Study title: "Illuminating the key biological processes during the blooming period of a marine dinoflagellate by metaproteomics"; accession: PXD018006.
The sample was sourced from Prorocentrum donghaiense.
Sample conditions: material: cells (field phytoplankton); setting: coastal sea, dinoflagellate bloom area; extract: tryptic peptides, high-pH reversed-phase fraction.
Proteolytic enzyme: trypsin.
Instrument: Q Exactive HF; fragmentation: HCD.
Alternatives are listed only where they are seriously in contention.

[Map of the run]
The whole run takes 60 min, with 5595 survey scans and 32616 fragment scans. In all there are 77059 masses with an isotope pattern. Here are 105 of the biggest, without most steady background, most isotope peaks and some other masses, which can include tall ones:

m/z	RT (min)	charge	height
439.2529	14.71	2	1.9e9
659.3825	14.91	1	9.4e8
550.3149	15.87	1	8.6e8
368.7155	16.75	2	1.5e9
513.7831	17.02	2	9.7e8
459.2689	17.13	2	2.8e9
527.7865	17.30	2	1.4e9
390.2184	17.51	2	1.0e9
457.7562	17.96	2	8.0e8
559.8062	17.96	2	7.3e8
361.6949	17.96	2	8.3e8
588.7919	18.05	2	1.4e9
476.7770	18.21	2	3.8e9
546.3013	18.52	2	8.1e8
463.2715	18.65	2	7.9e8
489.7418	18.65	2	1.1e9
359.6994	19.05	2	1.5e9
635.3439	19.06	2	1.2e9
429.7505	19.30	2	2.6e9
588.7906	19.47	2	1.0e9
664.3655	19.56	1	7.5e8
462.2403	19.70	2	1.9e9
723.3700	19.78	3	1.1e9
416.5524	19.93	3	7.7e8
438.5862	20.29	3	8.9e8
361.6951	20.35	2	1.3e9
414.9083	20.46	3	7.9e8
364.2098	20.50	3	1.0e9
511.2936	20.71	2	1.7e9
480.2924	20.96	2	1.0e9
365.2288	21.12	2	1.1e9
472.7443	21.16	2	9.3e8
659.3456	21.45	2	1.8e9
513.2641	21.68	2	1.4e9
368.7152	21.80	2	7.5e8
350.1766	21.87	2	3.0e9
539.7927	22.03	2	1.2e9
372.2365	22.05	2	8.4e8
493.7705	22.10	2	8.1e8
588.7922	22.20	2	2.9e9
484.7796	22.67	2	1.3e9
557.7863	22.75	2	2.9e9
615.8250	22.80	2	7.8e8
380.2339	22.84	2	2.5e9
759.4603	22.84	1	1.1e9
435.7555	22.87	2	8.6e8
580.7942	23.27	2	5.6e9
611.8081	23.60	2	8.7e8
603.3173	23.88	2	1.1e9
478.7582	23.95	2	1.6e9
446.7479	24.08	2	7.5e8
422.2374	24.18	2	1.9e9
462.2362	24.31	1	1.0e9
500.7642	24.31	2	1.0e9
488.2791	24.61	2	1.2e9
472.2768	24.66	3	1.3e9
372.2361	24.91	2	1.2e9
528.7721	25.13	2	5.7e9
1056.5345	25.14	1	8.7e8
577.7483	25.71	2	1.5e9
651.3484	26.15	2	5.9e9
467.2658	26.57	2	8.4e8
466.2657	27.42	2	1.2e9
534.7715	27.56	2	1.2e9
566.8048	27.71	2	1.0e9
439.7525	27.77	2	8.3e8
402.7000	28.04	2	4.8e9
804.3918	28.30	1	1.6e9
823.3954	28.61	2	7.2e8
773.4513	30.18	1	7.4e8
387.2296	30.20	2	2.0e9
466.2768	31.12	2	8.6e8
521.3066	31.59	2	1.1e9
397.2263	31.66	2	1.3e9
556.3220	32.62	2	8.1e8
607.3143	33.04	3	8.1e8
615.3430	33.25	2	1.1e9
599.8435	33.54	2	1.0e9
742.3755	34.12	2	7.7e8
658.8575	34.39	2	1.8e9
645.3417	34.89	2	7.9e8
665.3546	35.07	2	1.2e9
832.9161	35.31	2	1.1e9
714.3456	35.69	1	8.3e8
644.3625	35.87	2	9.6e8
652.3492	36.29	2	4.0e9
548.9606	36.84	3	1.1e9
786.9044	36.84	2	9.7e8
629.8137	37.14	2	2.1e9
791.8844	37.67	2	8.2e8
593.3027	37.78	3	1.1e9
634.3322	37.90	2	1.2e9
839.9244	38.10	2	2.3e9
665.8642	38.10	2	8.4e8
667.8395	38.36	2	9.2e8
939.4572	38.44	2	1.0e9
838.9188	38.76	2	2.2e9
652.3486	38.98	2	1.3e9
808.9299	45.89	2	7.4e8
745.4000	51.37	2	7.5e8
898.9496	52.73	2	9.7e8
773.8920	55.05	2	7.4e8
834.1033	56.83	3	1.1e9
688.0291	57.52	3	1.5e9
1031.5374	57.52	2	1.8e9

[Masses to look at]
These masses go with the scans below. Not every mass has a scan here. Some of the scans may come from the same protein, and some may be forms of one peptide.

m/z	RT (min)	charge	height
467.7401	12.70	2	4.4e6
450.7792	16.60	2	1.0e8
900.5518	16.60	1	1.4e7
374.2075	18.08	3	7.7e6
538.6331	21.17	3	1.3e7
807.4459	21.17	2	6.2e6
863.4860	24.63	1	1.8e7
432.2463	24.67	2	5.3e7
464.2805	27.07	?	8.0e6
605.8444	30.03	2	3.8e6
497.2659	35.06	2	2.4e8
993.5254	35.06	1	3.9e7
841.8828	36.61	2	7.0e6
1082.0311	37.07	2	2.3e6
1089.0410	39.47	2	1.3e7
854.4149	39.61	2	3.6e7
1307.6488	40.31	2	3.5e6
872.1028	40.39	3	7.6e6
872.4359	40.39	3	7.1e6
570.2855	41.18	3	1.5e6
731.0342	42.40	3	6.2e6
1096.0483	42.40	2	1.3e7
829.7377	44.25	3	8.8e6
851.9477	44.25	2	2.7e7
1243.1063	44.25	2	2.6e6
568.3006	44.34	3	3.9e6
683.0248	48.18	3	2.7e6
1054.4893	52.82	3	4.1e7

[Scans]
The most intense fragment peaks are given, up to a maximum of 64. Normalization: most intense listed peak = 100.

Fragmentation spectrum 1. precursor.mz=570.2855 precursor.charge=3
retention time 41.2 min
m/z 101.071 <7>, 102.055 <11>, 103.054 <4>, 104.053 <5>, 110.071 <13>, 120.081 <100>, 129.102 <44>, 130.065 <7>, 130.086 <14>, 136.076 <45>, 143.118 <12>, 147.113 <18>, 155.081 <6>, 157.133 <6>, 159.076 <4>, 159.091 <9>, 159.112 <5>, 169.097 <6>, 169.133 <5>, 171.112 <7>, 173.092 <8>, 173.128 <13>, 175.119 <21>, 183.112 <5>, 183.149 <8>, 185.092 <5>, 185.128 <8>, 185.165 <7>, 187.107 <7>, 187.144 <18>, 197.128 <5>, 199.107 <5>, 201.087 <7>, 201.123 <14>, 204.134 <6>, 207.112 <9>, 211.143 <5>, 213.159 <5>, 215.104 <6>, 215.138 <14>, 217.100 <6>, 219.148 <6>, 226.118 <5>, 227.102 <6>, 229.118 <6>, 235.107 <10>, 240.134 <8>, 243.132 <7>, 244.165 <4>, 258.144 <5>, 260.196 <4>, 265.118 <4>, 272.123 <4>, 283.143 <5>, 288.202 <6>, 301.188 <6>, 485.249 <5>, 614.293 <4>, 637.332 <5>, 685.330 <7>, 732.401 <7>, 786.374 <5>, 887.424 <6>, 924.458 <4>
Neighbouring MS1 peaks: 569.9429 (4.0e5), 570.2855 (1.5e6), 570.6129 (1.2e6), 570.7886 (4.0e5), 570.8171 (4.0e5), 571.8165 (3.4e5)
Suggested sequence: EASIYTGVTTAEYFR at M+1, 65%
Protein: ATPase F1/V1/A1 complex alpha/beta subunit nucleotide-binding domain-containing protein (PMIC02512_LOCUS1129, A0A7S2X3V9, Prorocentrum micans), if the peptide is right
Fragment matches:
immonium F 120.081
immonium Y 136.076
y1 175.119
a1 102.055
a2 173.092
internal-TGV-H2O 240.134
y5 685.330
b2 201.087
y3++ 243.132
y7 887.424
y6 786.374
internal-TGV 258.144
y3 485.249
y4 614.293

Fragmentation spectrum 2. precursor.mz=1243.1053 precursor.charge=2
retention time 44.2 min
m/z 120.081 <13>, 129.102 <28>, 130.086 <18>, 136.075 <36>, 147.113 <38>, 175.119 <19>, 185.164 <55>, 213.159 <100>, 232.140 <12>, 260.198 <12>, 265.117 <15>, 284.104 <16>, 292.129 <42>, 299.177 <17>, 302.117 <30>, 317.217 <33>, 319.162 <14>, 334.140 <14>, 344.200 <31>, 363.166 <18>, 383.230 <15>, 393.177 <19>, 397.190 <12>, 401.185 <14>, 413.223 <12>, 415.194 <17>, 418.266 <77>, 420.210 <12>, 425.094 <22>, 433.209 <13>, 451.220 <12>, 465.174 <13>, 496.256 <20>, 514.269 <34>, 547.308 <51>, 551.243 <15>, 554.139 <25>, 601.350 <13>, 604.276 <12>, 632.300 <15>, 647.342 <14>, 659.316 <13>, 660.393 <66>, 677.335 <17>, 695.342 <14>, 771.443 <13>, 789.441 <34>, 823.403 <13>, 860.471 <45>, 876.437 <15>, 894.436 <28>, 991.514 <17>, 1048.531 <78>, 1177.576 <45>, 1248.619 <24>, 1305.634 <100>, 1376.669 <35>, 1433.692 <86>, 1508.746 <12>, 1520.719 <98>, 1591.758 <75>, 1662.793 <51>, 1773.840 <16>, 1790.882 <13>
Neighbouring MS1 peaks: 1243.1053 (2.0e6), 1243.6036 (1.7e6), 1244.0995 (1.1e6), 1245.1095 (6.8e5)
Suggested sequence: VIMSTYQAASGAGAEGMAELETGIK, 99%
Protein: aspartate-semialdehyde dehydrogenase (PCOR1329_LOCUS44097, A0ABN9U170, Prorocentrum cordatum)
Fragment matches:
y13 1305.634
b2 213.159
y16 1520.719
y15 1433.692
y10 1048.531
y4 418.266
y17 1591.758
y6 660.393
a2 185.164
y5 547.308
y18 1662.793
y8 860.471
y11 1177.576
internal-YQ 292.129
y1 147.113
immonium Y 136.075
y14 1376.669
y7 789.441
b5-H2O 514.269
y3 317.217
b3 344.200
y1-H2O 129.102
b8 894.436
y12 1248.619
internal-TYQ 393.177
internal-YQA 363.166
y1-NH3 130.086
b6-H2O 677.335
y9 991.514
y19-NH3 1773.840
internal-TY 265.117
b8-H2O 876.437
b6 695.342
b7 823.403
internal-IMST 433.209
y2 260.198
b4-H2O 413.223

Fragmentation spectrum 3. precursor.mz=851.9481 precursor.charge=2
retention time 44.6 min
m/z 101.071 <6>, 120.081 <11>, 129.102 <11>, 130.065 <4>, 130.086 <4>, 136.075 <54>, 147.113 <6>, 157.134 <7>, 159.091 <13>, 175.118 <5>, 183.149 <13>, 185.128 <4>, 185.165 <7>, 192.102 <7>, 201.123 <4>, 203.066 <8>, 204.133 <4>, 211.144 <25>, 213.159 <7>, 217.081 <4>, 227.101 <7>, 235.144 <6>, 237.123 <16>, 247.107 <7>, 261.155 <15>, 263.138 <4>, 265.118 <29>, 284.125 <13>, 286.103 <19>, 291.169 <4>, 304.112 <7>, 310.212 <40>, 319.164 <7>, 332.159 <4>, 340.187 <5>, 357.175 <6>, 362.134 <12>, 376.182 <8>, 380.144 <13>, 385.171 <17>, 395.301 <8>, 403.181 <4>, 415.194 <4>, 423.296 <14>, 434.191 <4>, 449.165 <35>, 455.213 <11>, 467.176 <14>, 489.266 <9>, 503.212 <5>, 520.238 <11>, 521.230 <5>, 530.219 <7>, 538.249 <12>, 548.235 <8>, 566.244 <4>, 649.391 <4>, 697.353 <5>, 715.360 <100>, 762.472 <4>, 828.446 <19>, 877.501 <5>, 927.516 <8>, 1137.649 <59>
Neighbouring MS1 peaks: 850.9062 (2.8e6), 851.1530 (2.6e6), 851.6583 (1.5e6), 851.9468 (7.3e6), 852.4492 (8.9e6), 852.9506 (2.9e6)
Suggested sequence: YTDSVPLVIPEIN[Deamidated]GGK, 99%
Protein: aspartate-semialdehyde dehydrogenase (PCOR1329_LOCUS44097, A0ABN9U170, Prorocentrum cordatum)
Fragment matches:
y7 715.360
y11 1137.649
immonium Y 136.075
internal-VPL 310.212
b4-H2O 449.165
b2 265.118
internal-PL 211.144
internal-TDS-H2O 286.103
y8 828.446
a2 237.123
y3 261.155
b4 467.176
internal-PLVI 423.296
b3 380.144
internal-PL-CO 183.149
a5 538.249
b3-H2O 362.134
internal-PEIN[Deamidated] 455.213
y1-H2O 129.102
y5 489.266
b5-H2O 548.235
y9 927.516
y4 376.182
internal-DS 203.066
internal-TDS 304.112
b2-H2O 247.107
internal-LV-CO 185.165
internal-LV 213.159
internal-PE 227.101
y1 147.113
y7-H2O 697.353
internal-IPE 340.187
internal-PLVIPE 649.391
y1-NH3 130.086
internal-TDSV 403.181
y2 204.133
internal-TD 217.081
b5 566.244

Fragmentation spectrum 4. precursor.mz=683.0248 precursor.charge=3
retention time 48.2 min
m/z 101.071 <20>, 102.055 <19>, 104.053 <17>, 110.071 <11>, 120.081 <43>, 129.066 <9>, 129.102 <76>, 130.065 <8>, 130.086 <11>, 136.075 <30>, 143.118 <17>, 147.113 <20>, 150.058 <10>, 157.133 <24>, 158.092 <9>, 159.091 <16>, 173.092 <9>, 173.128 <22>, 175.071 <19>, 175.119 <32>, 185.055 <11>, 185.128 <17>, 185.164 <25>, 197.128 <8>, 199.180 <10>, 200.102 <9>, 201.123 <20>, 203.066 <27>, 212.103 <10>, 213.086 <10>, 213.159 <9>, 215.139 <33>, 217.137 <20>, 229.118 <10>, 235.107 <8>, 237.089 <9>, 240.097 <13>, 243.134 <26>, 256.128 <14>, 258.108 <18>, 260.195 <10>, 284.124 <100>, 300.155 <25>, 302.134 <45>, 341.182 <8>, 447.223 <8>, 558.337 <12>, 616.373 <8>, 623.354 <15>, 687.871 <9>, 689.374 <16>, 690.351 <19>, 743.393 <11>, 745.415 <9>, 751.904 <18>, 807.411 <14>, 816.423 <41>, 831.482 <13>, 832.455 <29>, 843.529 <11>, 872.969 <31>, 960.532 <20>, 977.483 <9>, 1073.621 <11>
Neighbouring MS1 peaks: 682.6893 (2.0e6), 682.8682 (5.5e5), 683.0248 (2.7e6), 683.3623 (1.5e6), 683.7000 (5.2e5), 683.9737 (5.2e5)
Suggested sequence: ELLKDLDEMKSELSQLR, 90%
Protein: 60S ribosomal protein L35 (PCOR1329_LOCUS31810, A0ABN9SR29, Prorocentrum cordatum)
Fragment matches:
b14++ 816.423
a2 215.139
y1 175.119
y7 832.455
b2 243.134
immonium Q 101.071
y8 960.532
a1 102.055
immonium M 104.053
b14-H2O++ 807.411
y1-NH3 158.092
y6 745.415
y5 616.373

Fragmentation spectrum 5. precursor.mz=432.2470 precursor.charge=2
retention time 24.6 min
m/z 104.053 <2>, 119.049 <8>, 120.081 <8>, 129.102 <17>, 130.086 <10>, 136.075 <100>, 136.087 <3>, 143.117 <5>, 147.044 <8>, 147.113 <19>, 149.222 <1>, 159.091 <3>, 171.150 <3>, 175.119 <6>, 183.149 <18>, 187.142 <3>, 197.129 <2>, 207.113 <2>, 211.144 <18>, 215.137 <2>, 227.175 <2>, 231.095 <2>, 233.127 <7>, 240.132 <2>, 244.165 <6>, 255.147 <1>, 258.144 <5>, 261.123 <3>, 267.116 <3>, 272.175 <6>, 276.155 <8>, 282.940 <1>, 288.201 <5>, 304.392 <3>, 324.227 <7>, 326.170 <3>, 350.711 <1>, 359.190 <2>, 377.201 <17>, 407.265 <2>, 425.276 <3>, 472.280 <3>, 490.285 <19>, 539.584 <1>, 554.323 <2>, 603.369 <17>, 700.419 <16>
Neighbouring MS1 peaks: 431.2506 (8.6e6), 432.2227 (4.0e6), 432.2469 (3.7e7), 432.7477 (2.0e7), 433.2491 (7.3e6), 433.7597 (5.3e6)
Suggested sequence: YPLLTEK, 99%
Protein: Phospholipase/carboxylesterase/thioesterase domain-containing protein (PCOR1329_LOCUS7530, A0ABN9Q3E3, Prorocentrum cordatum)
Fragment matches:
immonium Y 136.075
y4 490.285
y1 147.113
internal-PL-CO 183.149
internal-PL 211.144
y3 377.201
y1-H2O 129.102
y5 603.369
y6 700.419
y1-NH3 130.086
y2 276.155
a2 233.127
internal-PLL 324.227
y2-H2O 258.144
b2 261.123
y4-H2O 472.280
internal-LT-CO 187.142
internal-PLLT 425.276
internal-LL 227.175
y3-H2O 359.190
internal-TE 231.095
internal-LT-H2O 197.129
internal-LT 215.137
y6++ 350.711

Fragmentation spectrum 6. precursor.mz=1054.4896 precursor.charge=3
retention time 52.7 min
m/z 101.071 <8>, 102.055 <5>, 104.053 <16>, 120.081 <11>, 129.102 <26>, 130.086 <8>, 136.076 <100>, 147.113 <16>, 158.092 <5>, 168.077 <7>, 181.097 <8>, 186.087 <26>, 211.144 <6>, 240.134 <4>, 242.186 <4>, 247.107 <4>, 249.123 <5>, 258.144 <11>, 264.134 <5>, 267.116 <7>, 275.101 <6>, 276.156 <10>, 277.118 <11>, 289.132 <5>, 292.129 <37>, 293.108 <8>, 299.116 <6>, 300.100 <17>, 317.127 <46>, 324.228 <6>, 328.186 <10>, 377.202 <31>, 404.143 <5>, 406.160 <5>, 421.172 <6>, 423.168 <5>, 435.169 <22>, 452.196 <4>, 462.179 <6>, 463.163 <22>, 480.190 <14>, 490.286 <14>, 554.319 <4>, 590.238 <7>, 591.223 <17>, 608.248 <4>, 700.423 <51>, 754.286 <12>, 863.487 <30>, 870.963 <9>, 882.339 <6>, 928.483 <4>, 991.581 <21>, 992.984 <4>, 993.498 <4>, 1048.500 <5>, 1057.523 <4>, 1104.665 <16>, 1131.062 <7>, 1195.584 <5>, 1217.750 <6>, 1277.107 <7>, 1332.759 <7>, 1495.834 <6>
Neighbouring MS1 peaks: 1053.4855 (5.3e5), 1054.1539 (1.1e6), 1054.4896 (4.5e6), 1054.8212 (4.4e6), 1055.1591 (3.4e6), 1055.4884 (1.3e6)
Compared with scan 5, this peptide measures about 2297.97 Da heavier. The peaks in common include that scan's y1, y2, y3, y4 and y6.
Suggested sequence: M[Oxidation]GLYQYEFEEDGGMYDIIKYPLLTEK, 90%
Protein: Phospholipase/carboxylesterase/thioesterase domain-containing protein (PCOR1329_LOCUS7530, A0ABN9Q3E3, Prorocentrum cordatum)
Fragment matches:
immonium Y 136.076
y6 700.423
internal-YQ 292.129
y3 377.202
y7 863.487
y1-H2O 129.102
y8 991.581
immonium M 104.053
y1 147.113
y9 1104.665
y4 490.286
immonium F 120.081
internal-EF 277.118
y2-H2O 258.144
y2 276.156
y15++ 870.963
y1-NH3 130.086
immonium Q 101.071
y19++ 1131.062
y21++ 1277.107
internal-PL 211.144
y10 1217.750
y12 1495.834
internal-QYE 421.172
internal-PLL 324.228
internal-EFE 406.160
immonium E 102.055
precursor-H2O+++ 1048.500
internal-EF-CO 249.123
y20++ 1195.584
internal-YQ-CO 264.134
y16++ 928.483
y18++ 1057.523
internal-PLLTE 554.319
internal-IK 242.186

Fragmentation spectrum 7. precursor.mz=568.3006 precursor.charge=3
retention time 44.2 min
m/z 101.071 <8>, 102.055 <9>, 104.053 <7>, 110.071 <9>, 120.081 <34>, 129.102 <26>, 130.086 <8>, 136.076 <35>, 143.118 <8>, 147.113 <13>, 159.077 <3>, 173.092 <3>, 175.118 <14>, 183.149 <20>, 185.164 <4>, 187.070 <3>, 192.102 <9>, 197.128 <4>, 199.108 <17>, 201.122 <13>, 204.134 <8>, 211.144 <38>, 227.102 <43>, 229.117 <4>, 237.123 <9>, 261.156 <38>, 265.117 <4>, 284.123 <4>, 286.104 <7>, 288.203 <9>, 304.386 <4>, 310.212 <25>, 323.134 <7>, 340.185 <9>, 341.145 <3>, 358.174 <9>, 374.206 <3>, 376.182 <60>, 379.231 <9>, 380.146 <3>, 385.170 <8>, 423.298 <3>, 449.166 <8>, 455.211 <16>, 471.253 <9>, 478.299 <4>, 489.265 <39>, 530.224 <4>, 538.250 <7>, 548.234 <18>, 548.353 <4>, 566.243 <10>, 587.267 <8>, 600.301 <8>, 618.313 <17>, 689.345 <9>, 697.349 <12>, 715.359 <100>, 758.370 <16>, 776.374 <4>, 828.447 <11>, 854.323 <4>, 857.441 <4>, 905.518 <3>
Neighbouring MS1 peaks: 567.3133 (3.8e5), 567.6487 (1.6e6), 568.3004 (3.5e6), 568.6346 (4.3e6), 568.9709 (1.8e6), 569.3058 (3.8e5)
Same neutral mass as scan 3, in a different charge state and at about the same time. Shared peaks include scan 3's b5, y1, y2, y3, y4, y5, y7 and y8.
Suggested sequence: YTDSVPLVIPEIN[Deamidated]GGK, 99%
Protein: aspartate-semialdehyde dehydrogenase (PCOR1329_LOCUS44097, A0ABN9U170, Prorocentrum cordatum)
Fragment matches:
y7 715.359
y4 376.182
internal-PE 227.102
y5 489.265
y3 261.156
internal-PL 211.144
immonium Y 136.076
y1-H2O 129.102
internal-VPL 310.212
internal-PL-CO 183.149
b5-H2O 548.234
internal-PE-CO 199.108
y6 618.313
internal-PEIN[Deamidated] 455.211
b7-H2O 758.370
internal-IN[Deamidated]-CO 201.122
y1 147.113
y7-H2O 697.349
y8 828.447
b5 566.243
a2 237.123
internal-IPE 340.185
immonium E 102.055
y4-H2O 358.174
b4-H2O 449.166
y2 204.134
y1-NH3 130.086
y6-H2O 600.301
a5 538.250
internal-IN[Deamidated] 229.117
b7 776.374
b2 265.117
internal-VP 197.128
b8-H2O 857.441
internal-PLVI 423.298
b3 380.146

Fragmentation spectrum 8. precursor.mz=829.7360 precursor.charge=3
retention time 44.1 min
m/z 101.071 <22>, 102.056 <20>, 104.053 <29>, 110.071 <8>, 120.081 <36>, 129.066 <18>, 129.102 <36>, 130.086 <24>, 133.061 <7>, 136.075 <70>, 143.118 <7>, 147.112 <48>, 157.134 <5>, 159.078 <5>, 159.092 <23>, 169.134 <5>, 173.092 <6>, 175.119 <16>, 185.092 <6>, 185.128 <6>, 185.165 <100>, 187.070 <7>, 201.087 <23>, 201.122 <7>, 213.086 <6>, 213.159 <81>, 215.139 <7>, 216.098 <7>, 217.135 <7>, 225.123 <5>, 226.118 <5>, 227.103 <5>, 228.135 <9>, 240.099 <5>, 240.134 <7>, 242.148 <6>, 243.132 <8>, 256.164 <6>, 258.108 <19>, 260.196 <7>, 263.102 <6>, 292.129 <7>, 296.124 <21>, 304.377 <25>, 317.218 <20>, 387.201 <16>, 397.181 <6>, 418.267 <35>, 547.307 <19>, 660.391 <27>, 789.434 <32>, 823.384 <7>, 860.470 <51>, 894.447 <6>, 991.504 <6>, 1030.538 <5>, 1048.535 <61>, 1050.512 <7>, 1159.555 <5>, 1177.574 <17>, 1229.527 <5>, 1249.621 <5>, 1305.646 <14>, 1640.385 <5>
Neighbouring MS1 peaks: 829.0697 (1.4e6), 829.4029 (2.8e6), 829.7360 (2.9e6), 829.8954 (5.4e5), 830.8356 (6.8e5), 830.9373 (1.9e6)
Suggested sequence: VIMSTYQAASGAGAEGMAELETGIK at M+2, 98%
Protein: aspartate-semialdehyde dehydrogenase (PCOR1329_LOCUS44097, A0ABN9U170, Prorocentrum cordatum)
Fragment matches:
a2 185.165
b2 213.159
immonium Y 136.075
y10 1048.535
y8 860.470
y1 147.112
y1-H2O 129.102
y4 418.267
y7 789.434
immonium M 104.053
y6 660.391
y1-NH3 130.086
internal-AE 201.087
immonium Q 101.071
y3 317.218
immonium E 102.056
y5 547.307
internal-GAE 258.108
internal-GA 129.066
y11 1177.574
internal-EL 243.132
y4-NH3++ 201.122
internal-YQ 292.129
internal-EG 187.070
internal-ASG 216.098
internal-EL-CO 215.139
y2 260.196
internal-AE-CO 173.092
y9 991.504
internal-GAE-H2O 240.099
internal-AS 159.078
y11-H2O 1159.555
internal-EL-H2O 225.123

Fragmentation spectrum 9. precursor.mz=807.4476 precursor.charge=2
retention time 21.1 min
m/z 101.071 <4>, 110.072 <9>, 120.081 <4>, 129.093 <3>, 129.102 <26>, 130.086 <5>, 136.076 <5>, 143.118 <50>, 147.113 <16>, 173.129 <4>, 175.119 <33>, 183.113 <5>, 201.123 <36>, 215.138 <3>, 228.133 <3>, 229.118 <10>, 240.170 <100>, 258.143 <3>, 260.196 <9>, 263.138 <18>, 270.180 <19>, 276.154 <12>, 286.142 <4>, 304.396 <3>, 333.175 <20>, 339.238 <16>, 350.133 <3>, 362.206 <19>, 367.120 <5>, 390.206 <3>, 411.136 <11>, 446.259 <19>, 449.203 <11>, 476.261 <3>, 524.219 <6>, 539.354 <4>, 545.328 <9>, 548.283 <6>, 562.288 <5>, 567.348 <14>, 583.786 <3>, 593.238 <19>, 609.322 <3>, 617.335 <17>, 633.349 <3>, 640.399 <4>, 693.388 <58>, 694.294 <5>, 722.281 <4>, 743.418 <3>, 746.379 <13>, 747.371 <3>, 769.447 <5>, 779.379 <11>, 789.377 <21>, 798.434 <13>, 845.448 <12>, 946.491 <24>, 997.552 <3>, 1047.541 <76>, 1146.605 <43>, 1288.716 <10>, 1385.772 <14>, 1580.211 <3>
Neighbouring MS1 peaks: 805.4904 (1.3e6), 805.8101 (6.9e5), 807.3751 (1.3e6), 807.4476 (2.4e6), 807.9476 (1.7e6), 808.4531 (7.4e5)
Suggested sequence: EVPK[Methyl]VTTVEVQSQR, 90%
Protein: Uncharacterized protein (PCOR1329_LOCUS26960, A0ABN9S6E0, Prorocentrum cordatum)
Fragment matches:
internal-PK[Methyl] 240.170
y9 1047.541
y12++ 693.388
y10 1146.605
a2 201.123
y1 175.119
y8 946.491
y5 617.335
internal-VPK[Methyl] 339.238
y12 1385.772
b5 567.348
precursor-H2O++ 798.434
y6 746.379
y7 845.448
b2 229.118
y11 1288.716
b7 769.447
a5 539.354
immonium Q 101.071
internal-PK[Methyl]VTTV 640.399
internal-VQ 228.133
b9 997.552
y3 390.206

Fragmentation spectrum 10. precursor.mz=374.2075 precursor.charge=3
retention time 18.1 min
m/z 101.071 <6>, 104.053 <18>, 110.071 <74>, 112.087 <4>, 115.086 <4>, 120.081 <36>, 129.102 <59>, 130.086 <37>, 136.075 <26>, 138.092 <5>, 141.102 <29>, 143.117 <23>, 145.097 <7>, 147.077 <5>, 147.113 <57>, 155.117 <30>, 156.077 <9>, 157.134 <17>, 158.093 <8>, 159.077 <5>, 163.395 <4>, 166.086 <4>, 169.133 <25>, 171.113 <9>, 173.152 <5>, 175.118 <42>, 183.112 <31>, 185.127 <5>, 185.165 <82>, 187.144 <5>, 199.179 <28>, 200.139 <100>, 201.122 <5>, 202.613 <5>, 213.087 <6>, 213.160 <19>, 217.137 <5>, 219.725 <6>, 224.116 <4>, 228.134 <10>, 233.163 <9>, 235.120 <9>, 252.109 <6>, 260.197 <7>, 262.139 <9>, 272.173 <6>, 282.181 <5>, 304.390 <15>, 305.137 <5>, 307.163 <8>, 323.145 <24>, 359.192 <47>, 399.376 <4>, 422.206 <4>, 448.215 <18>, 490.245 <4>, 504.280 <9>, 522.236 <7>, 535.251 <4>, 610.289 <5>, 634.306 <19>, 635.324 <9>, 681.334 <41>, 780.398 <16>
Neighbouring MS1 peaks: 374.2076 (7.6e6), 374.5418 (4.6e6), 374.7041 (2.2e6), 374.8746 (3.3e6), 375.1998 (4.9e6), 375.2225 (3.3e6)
Suggested sequence: NLLVANHPDK, 99%
Protein: Mitochondrial import inner membrane translocase subunit TIM14 (PCOR1329_LOCUS55645, A0ABN9V8T4, Prorocentrum cordatum)
Fragment matches:
a2 200.139
immonium H 110.071
y1-H2O 129.102
y1 147.113
y3 359.192
y6 681.334
y1-NH3 130.086
internal-ANH 323.145
y7 780.398
b2 228.134
y2 262.139
y5 610.289

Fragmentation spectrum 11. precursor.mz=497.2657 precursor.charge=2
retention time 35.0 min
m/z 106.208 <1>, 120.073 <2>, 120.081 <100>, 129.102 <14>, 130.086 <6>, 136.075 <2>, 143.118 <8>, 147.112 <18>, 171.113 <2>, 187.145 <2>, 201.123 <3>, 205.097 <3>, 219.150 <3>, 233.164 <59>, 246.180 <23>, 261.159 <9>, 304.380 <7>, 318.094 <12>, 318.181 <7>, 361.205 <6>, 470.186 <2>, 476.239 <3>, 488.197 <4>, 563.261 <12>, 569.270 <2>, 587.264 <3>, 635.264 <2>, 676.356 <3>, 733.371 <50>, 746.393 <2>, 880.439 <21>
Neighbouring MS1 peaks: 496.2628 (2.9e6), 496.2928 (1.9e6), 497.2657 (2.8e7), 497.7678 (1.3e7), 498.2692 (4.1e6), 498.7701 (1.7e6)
Suggested sequence: IFGLSDDVK, 99%
Protein: aspartate-semialdehyde dehydrogenase (PCOR1329_LOCUS44097, A0ABN9U170, Prorocentrum cordatum)
Fragment matches:
immonium F 120.081
a2 233.164
y7 733.371
y2 246.180
y8 880.439
y1 147.112
y1-H2O 129.102
internal-SDD 318.094
y5 563.261
b2 261.159
internal-GL-CO 143.118
b3 318.181
y1-NH3 130.086
y3 361.205
internal-FG 205.097
internal-LS 201.123
y4 476.239
internal-GL 171.113

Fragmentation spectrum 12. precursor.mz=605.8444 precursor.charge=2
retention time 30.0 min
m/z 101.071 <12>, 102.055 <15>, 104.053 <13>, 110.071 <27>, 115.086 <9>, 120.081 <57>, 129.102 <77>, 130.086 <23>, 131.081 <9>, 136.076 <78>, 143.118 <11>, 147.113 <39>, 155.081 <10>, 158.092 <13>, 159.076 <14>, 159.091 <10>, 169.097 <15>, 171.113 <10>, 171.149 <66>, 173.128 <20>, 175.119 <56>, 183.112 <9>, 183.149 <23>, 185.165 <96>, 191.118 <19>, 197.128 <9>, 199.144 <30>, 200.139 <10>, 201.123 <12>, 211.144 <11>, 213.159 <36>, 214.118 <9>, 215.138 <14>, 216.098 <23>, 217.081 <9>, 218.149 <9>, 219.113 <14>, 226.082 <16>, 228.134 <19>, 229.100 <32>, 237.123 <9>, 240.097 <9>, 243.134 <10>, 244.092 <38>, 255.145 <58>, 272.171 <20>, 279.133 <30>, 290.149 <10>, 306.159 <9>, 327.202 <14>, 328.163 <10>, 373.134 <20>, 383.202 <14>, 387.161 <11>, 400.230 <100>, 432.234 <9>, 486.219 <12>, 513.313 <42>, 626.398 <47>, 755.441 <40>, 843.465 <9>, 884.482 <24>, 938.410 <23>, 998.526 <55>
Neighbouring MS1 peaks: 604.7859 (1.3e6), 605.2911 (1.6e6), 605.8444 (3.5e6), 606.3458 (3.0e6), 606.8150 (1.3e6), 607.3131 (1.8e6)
Suggested sequence: LVNEELLPAGR, 99%
Protein: Glutathione transferase (PCOR1329_LOCUS53178, A0ABN9UZG6, Prorocentrum cordatum)
Fragment matches:
y4 400.230
a2 185.165
y1 175.119
y9 998.526
y6 626.398
y5 513.313
y7 755.441
b2 213.159
y8 884.482
internal-NEE 373.134
immonium E 102.055
b3 327.202
y4-NH3 383.202
y1-NH3 158.092
internal-NEEL 486.219

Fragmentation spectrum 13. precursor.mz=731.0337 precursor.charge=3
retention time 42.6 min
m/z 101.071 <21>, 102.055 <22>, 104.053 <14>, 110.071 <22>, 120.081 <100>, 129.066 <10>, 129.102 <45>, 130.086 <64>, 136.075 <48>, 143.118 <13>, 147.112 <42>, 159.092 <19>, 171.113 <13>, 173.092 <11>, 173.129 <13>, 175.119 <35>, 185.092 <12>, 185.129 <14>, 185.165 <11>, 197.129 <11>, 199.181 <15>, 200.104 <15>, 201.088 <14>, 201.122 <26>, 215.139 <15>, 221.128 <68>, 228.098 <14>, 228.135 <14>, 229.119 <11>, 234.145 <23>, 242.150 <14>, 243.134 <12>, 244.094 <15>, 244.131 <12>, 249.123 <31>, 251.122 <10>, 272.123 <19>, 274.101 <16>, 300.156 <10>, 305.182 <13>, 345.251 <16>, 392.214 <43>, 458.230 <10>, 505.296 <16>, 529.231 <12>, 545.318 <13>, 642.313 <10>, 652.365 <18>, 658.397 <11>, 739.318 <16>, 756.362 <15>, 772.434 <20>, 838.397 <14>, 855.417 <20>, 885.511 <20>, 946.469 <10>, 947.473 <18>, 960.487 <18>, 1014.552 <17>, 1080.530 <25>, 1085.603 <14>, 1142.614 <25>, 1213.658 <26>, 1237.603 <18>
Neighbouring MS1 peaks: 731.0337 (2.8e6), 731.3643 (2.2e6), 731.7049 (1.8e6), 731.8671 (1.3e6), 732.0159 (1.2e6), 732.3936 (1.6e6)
Suggested sequence: LGEDNINVVE[Methyl]GNE[Methyl]QFISASK, 85%
Protein: Serine protease 1 (PRSS1, P00760, Bos taurus), a common contaminant
Fragment matches:
immonium F 120.081
y1-NH3 130.086
y1-H2O 129.102
y4 392.214
y1 147.112
b10-NH3 1080.530
y2 234.145
immonium E 102.055
immonium Q 101.071
b8 855.417
y11 1237.603
y6 652.365
y5 505.296
b7-NH3 739.318
b7 756.362
b8-NH3 838.397
b2 171.113
a2 143.118
y3 305.182
b5 529.231
y17++ 946.469
b6 642.313
b3 300.156

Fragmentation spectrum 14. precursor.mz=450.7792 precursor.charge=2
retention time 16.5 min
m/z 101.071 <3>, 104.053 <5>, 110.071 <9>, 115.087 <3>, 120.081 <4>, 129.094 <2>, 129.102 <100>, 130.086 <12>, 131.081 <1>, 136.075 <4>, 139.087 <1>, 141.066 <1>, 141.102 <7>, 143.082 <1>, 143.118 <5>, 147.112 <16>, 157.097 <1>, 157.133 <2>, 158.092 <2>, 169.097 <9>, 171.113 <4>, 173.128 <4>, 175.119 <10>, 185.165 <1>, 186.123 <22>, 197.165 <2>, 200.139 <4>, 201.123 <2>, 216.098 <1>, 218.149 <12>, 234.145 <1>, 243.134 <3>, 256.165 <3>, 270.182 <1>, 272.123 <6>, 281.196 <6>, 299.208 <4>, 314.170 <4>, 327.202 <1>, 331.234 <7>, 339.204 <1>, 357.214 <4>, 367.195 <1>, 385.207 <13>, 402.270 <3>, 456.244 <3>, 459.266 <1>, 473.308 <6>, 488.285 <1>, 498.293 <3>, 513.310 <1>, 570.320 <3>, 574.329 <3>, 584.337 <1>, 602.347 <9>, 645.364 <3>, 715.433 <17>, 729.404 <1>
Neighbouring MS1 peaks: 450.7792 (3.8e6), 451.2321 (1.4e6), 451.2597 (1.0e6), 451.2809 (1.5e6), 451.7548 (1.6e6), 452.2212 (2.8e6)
Suggested sequence: GKLEAAIAK, 99%
Protein: Uncharacterized protein (PCOR1329_LOCUS40344, A0ABN9TLZ2, Prorocentrum cordatum)
Fragment matches:
y1-H2O 129.102
b2 186.123
y7 715.433
y1 147.112
internal-LEAA 385.207
y2 218.149
y1-NH3 130.086
y6 602.347
b2-NH3 169.097
y3 331.234
y5 473.308
internal-EAA 272.123
b3-H2O 281.196
internal-LEA 314.170
b3 299.208
y2-H2O 200.139
internal-AAI 256.165
y4 402.270
b6 570.320
y2-NH3 201.123
internal-AAIA 327.202
y6-H2O 584.337

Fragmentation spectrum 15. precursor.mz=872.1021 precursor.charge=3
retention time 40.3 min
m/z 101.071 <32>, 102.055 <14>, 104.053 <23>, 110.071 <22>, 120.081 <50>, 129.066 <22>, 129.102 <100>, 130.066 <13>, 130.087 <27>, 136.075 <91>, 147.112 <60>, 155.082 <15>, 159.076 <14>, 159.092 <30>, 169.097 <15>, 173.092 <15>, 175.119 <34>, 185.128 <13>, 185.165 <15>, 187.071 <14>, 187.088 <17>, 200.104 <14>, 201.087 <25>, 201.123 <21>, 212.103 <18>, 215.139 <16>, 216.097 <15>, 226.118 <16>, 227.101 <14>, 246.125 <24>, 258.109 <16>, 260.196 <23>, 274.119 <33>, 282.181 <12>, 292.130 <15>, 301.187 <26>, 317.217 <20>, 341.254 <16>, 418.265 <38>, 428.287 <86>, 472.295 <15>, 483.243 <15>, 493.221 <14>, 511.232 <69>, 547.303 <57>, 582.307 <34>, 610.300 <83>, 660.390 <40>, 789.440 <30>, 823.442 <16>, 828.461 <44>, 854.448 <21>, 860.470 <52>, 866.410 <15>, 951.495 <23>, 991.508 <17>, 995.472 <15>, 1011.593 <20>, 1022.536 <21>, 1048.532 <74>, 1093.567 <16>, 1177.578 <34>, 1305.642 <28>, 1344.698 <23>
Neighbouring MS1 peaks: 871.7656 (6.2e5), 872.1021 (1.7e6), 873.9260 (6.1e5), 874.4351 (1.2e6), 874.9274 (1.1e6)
Suggested sequence: KVIMSTYQAASGAGAEGMAELETGIK at M+1, 99%
Protein: aspartate-semialdehyde dehydrogenase (PCOR1329_LOCUS44097, A0ABN9U170, Prorocentrum cordatum)
Fragment matches:
y1-H2O 129.102
immonium Y 136.075
y10 1048.532
y1 147.112
y5 547.303
y8 860.470
y6 660.390
y4 418.265
y11 1177.578
immonium Q 101.071
y7 789.440
y13 1305.642
y1-NH3 130.087
internal-AE 201.087
b8 951.495
y2 260.196
immonium M 104.053
internal-GA 129.066
b9 1022.536
y4-NH3++ 201.123
y3 317.217
y9 991.508
b3 341.254
internal-GAE 258.109
b7 823.442
b10 1093.567
internal-YQ 292.130
internal-AE-CO 173.092
b4 472.295
internal-ASG 216.097
internal-AS 159.076
internal-EG 187.071
immonium E 102.055
internal-QA 200.104

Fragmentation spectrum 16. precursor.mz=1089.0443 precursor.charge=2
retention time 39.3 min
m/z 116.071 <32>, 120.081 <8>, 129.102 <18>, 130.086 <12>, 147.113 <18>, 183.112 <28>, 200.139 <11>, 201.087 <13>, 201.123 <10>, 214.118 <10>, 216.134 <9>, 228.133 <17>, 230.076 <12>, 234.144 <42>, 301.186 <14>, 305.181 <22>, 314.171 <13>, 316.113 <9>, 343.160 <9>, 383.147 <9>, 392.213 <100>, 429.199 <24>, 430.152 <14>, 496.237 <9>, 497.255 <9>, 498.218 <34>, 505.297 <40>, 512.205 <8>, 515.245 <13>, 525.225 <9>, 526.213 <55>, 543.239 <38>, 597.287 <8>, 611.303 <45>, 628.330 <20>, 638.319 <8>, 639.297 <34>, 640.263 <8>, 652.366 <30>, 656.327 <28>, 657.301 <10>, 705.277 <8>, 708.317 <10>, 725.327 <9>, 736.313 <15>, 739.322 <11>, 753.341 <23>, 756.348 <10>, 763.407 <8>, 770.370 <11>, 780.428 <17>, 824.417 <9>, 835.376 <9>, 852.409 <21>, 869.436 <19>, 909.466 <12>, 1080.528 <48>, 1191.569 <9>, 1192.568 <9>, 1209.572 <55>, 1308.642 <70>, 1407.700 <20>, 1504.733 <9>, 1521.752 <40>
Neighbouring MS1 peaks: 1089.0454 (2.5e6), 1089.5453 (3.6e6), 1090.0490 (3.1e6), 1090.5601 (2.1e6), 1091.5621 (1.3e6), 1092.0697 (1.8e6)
Against scan 13, the neutral mass is about 14.01 Da lighter. The peaks in common include scan 13's y1, y2, y3, y4, y5 and y6.
Suggested sequence: LGE[Methyl]DNINVVEGNEQFISASK, 80% / LGED[Methyl]NINVVEGNEQFISASK, 5%
Protein: Serine protease 1 (PRSS1, P00760, Bos taurus), a common contaminant
Fragment matches for the first candidate:
y4 392.213
y12 1308.642
y11 1209.572
b5-NH3 526.213
y10 1080.528
y2 234.144
y5 505.297
y14 1521.752
b5 543.239
b6-NH3 639.297
y6 652.366
b6 656.327
internal-IS-H2O 183.112
b4 429.199
b7-NH3 753.341
y3 305.181
b8-NH3 852.409
y13 1407.700
a6 628.330
b8 869.436
y1 147.113
y1-H2O 129.102
y7 780.428
internal-NI 228.133
a5 515.245
internal-GE[Methyl] 201.087
b3 314.171
internal-DN 230.076
y8 909.466
y1-NH3 130.086
b7 770.370
internal-NI-CO 200.139
internal-IS 201.123
internal-NV 214.118
y11-H2O M+1 1192.568
b5-H2O 525.225
y11-H2O 1191.569
internal-GE[Methyl]D 316.113
internal-DNI 343.160
y2-H2O 216.134
y14-NH3 1504.733
immonium F 120.081
b6-H2O 638.319

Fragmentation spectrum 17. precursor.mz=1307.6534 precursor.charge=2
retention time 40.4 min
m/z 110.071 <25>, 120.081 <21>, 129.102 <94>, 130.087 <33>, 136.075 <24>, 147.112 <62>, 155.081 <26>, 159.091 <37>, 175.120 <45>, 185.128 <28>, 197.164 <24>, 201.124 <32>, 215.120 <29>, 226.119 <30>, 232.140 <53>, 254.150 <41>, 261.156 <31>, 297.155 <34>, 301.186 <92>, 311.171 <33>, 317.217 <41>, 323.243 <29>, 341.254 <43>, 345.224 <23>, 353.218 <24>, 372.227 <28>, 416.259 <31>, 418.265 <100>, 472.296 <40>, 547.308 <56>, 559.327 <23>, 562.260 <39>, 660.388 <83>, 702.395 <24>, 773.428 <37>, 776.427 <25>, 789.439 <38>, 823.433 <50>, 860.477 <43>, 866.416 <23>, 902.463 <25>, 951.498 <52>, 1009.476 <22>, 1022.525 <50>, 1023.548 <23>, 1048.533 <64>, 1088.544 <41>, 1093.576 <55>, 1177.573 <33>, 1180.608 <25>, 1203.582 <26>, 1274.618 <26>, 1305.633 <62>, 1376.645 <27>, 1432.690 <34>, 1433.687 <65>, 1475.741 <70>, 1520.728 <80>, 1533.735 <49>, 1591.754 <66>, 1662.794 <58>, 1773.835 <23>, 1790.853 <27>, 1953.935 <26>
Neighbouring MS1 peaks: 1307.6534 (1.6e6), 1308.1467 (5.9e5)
Suggested sequence: KVIMSTYQAASGAGAEGMAELETGIK at M+1, 99%
Protein: aspartate-semialdehyde dehydrogenase (PCOR1329_LOCUS44097, A0ABN9U170, Prorocentrum cordatum)
Fragment matches:
y4 418.265
y1-H2O 129.102
y6 660.388
y16 1520.728
y17 1591.754
y15 1433.687
y10 1048.533
y13 1305.633
y1 147.112
y18 1662.794
y5 547.308
b10 1093.576
b8 951.498
b7 823.433
b9 1022.525
b3 341.254
y8 860.477
y3 317.217
b4 472.296
y7 789.439
y1-NH3 130.087
y11 1177.573
b3-H2O 323.243
y14 1376.645
y19 1790.853
b20 1953.935
b11 1180.608
immonium Y 136.075
y19-NH3 1773.835
b5 559.327

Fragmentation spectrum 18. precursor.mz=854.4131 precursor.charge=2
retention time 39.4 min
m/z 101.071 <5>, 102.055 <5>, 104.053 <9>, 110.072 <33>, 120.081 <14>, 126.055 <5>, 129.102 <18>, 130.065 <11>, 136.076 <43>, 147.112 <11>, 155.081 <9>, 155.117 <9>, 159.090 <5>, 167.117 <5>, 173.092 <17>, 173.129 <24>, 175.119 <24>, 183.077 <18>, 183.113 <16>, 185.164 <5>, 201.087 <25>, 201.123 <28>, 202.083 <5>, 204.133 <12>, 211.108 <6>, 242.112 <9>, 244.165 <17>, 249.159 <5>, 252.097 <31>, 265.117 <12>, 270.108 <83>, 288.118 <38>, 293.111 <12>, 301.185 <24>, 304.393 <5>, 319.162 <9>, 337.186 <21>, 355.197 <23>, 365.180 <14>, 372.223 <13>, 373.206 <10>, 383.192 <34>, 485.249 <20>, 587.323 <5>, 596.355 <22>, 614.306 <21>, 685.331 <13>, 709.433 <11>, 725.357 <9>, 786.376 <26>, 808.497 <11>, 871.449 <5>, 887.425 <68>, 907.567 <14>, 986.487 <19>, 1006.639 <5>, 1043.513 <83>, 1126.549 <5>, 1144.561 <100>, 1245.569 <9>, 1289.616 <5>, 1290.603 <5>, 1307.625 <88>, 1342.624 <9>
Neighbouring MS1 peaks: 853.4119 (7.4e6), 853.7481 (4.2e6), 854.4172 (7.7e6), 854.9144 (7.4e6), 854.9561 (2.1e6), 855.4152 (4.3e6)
Suggested sequence: EASIYTGVTTAEYFR, 99%
Protein: ATPase F1/V1/A1 complex alpha/beta subunit nucleotide-binding domain-containing protein (PMIC02512_LOCUS1129, A0A7S2X3V9, Prorocentrum micans)
Fragment matches:
y10 1144.561
y11 1307.625
b3-H2O 270.108
y9 1043.513
y7 887.425
immonium Y 136.076
b3 288.118
b4-H2O 383.192
internal-SI 201.123
y6 786.376
b2 201.087
internal-SI-CO 173.129
y1 175.119
y3 485.249
y8 986.487
b2-H2O 183.077
a2 173.092
internal-SI-H2O 183.113
immonium F 120.081
y5 685.331
internal-EY 293.111
internal-YT 265.117
internal-VTTA 373.206
y11-NH3 1290.603
y11-H2O 1289.616
a1 102.055
y10-H2O 1126.549

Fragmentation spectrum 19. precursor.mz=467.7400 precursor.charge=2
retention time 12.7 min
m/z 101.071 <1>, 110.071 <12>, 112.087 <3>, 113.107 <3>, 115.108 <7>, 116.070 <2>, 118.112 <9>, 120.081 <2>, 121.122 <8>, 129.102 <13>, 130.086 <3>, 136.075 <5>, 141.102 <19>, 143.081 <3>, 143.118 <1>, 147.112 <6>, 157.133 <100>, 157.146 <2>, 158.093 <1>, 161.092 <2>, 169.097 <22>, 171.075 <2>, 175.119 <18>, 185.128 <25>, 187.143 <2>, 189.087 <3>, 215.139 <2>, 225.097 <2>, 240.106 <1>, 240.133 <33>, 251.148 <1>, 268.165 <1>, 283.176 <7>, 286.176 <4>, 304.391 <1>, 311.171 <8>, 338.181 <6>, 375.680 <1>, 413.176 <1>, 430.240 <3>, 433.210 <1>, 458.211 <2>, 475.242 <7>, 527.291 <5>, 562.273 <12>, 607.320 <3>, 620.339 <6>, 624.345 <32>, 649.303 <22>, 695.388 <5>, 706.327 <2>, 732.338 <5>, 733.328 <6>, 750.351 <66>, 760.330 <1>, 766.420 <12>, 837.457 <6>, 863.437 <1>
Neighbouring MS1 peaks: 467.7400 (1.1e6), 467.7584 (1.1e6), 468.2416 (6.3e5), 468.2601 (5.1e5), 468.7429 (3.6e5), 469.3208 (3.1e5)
Suggested sequence: AITSSHYR, 99%
Protein: Uncharacterized protein (PCOR1329_LOCUS603, A0ABN9PCI0, Prorocentrum cordatum)
Fragment matches:
a2 157.133
y6 750.351
b2 185.128
y5 649.303
y1 175.119
immonium H 110.071
y4 562.273
y3 475.242
y2 338.181
y6-NH3 733.328
y6-H2O 732.338
immonium Y 136.075
b3 286.176
internal-TS 189.087
immonium R-NH3 112.087
internal-TS-CO 161.092
internal-TS-H2O 171.075
internal-IT 215.139
y3-NH3 458.211
internal-SH 225.097
internal-IT-CO 187.143
internal-TSSH 413.176
y7 863.437
y1-NH3 158.093
b3-H2O 268.165
y6++ 375.680

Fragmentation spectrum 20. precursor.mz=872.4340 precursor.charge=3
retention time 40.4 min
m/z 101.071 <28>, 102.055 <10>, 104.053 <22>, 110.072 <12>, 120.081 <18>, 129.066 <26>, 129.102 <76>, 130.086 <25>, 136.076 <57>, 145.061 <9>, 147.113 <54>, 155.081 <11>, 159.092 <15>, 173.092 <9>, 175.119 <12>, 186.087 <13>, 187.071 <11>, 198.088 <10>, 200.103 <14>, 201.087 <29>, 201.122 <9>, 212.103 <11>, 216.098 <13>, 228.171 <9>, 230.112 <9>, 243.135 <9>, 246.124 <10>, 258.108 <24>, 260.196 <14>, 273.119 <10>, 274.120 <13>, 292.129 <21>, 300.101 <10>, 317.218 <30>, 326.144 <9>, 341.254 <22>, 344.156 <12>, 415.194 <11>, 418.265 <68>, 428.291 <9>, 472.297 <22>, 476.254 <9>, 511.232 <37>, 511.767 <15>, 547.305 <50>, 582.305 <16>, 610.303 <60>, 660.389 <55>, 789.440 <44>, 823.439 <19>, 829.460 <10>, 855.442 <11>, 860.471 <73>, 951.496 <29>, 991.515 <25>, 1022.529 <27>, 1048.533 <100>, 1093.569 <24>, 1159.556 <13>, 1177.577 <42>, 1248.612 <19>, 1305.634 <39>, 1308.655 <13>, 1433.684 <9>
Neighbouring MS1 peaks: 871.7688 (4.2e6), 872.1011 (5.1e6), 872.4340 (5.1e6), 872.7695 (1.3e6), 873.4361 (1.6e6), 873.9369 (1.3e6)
Suggested sequence: KVIMSTYQAASGAGAEGMAELETGIK at M+2, 99%
Protein: aspartate-semialdehyde dehydrogenase (PCOR1329_LOCUS44097, A0ABN9U170, Prorocentrum cordatum)
Fragment matches:
y10 1048.533
y1-H2O 129.102
y8 860.471
y4 418.265
immonium Y 136.076
y6 660.389
y1 147.113
y5 547.305
y7 789.440
y11 1177.577
y13 1305.634
y3 317.218
internal-AE 201.087
b8 951.496
immonium Q 101.071
b9 1022.529
internal-GA 129.066
y1-NH3 130.086
y9 991.515
b10 1093.569
internal-GAE 258.108
b3 341.254
b4 472.297
immonium M 104.053
internal-YQ 292.129
b7 823.439
y12 1248.612
b9++ 511.767
y2 260.196
internal-QA 200.103
b13 1308.655
internal-GAG 186.087
y11-H2O 1159.556
internal-ASG 216.098
internal-AAS-H2O 212.103
internal-EG 187.071
internal-SGAG 273.119
immonium E 102.055
internal-ASG-H2O 198.088
b2 228.171
internal-SG 145.061
y4-NH3++ 201.122
b8++ 476.254
internal-AE-CO 173.092
internal-EL 243.135
internal-AAS 230.112
y15 1433.684

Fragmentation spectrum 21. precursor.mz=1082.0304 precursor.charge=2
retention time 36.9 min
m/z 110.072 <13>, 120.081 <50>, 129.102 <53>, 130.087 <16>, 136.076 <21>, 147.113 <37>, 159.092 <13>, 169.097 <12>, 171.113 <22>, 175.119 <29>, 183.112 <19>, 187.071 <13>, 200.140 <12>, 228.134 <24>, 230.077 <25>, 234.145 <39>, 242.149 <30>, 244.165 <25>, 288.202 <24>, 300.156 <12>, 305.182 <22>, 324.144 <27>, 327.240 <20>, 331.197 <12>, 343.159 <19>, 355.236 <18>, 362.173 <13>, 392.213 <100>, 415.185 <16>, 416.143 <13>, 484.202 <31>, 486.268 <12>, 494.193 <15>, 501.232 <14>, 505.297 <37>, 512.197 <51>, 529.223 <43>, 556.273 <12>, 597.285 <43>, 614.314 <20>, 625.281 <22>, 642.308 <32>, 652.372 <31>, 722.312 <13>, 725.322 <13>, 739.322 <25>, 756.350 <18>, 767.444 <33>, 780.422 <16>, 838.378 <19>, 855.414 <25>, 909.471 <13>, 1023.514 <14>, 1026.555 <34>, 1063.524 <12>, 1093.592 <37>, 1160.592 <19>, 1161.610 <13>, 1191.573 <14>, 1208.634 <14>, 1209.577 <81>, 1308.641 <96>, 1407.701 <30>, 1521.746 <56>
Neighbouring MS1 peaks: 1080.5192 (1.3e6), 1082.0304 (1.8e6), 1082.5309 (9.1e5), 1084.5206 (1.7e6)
Compared with scan 13, the neutral mass is about 28.03 Da lighter. Recurring here: that scan's b7, b8, y1, y2, y3, y4, y5 and y6. Moved by the same mass: scan 13's y11 to 1209.577.
Suggested sequence: LGEDNINVVEGNEQFISASK, 99%
Protein: Serine protease 1 (PRSS1, P00760, Bos taurus), a common contaminant
Fragment matches:
y4 392.213
y12 1308.641
y11 1209.577
y14 1521.746
y1-H2O 129.102
b5-NH3 512.197
immonium F 120.081
b5 529.223
y2 234.145
y1 147.113
y5 505.297
b6 642.308
y6 652.372
y13 1407.701
b8 855.414
internal-DN 230.077
b7-NH3 739.322
internal-NI 228.134
b2 171.113
b6-NH3 625.281
y3 305.182
a6 614.314
internal-DNI 343.159
b7 756.350
y7 780.422
b4 415.185
y1-NH3 130.087
a5 501.232
y11-H2O 1191.573
y9 1023.514
internal-GE 187.071
y8 909.471
internal-GEDN 416.143
internal-NI-CO 200.140
b3 300.156

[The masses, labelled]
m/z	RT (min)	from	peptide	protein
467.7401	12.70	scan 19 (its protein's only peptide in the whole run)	AITSSHYR	Uncharacterized protein (A0ABN9PCI0) (rests on one peptide)
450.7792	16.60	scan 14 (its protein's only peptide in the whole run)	GKLEAAIAK	Uncharacterized protein (A0ABN9TLZ2) (rests on one peptide)
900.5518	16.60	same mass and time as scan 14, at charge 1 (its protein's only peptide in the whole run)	GKLEAAIAK	Uncharacterized protein (A0ABN9TLZ2) (rests on one peptide)
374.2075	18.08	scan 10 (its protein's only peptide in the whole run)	NLLVANHPDK	Mitochondrial import inner membrane translocase subunit TIM14 (A0ABN9V8T4) (rests on one peptide)
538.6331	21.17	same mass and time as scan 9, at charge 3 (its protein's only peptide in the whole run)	EVPK[Methyl]VTTVEVQSQR	Uncharacterized protein (A0ABN9S6E0) (rests on one peptide)
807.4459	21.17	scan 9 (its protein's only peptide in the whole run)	EVPK[Methyl]VTTVEVQSQR	Uncharacterized protein (A0ABN9S6E0) (rests on one peptide)
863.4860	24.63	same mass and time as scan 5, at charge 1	YPLLTEK	Phospholipase/carboxylesterase/thioesterase domain-containing protein (A0ABN9Q3E3)
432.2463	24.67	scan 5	YPLLTEK	Phospholipase/carboxylesterase/thioesterase domain-containing protein (A0ABN9Q3E3)
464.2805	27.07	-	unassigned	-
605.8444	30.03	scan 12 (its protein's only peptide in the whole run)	LVNEELLPAGR	Glutathione transferase (A0ABN9UZG6) (rests on one peptide)
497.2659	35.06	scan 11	IFGLSDDVK	aspartate-semialdehyde dehydrogenase (A0ABN9U170)
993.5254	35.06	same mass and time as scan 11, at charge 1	IFGLSDDVK	aspartate-semialdehyde dehydrogenase (A0ABN9U170)
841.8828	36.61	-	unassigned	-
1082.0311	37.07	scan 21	LGEDNINVVEGNEQFISASK	PRSS1 of Bos taurus, a contaminant
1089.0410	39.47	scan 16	LGE[Methyl]DNINVVEGNEQFISASK (site uncertain)	PRSS1 of Bos taurus, a contaminant
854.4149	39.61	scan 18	EASIYTGVTTAEYFR	ATPase F1/V1/A1 complex alpha/beta subunit nucleotide-binding domain-containing protein (A0A7S2X3V9)
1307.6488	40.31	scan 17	KVIMSTYQAASGAGAEGMAELETGIK at M+1	aspartate-semialdehyde dehydrogenase (A0ABN9U170)
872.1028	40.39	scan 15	KVIMSTYQAASGAGAEGMAELETGIK at M+1	aspartate-semialdehyde dehydrogenase (A0ABN9U170)
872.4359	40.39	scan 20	KVIMSTYQAASGAGAEGMAELETGIK at M+2	aspartate-semialdehyde dehydrogenase (A0ABN9U170)
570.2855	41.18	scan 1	EASIYTGVTTAEYFR at M+1 (uncertain)	ATPase F1/V1/A1 complex alpha/beta subunit nucleotide-binding domain-containing protein (A0A7S2X3V9), if the peptide is right
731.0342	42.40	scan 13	LGEDNINVVE[Methyl]GNE[Methyl]QFISASK	PRSS1 of Bos taurus, a contaminant
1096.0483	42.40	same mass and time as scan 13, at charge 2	LGEDNINVVE[Methyl]GNE[Methyl]QFISASK	PRSS1 of Bos taurus, a contaminant
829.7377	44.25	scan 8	VIMSTYQAASGAGAEGMAELETGIK at M+2	aspartate-semialdehyde dehydrogenase (A0ABN9U170)
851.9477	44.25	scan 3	YTDSVPLVIPEIN[Deamidated]GGK	aspartate-semialdehyde dehydrogenase (A0ABN9U170)
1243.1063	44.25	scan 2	VIMSTYQAASGAGAEGMAELETGIK	aspartate-semialdehyde dehydrogenase (A0ABN9U170)
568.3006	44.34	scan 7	YTDSVPLVIPEIN[Deamidated]GGK	aspartate-semialdehyde dehydrogenase (A0ABN9U170)
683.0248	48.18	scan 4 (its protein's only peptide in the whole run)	ELLKDLDEMKSELSQLR	60S ribosomal protein L35 (A0ABN9SR29) (rests on one peptide)
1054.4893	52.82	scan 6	M[Oxidation]GLYQYEFEEDGGMYDIIKYPLLTEK	Phospholipase/carboxylesterase/thioesterase domain-containing protein (A0ABN9Q3E3)

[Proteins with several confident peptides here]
- Scans 2, 3, 7, 8, 11, 15, 17 and 20: 4 peptides of aspartate-semialdehyde dehydrogenase (PCOR1329_LOCUS44097, A0ABN9U170, Prorocentrum cordatum). These scans cover residues 183-198, 230-255 and 303-311 of its 421 residues.
- Scans 5 and 6: 2 peptides of Phospholipase/carboxylesterase/thioesterase domain-containing protein (PCOR1329_LOCUS7530, A0ABN9Q3E3, Prorocentrum cordatum). These scans cover residues 325-350 of its 524 residues.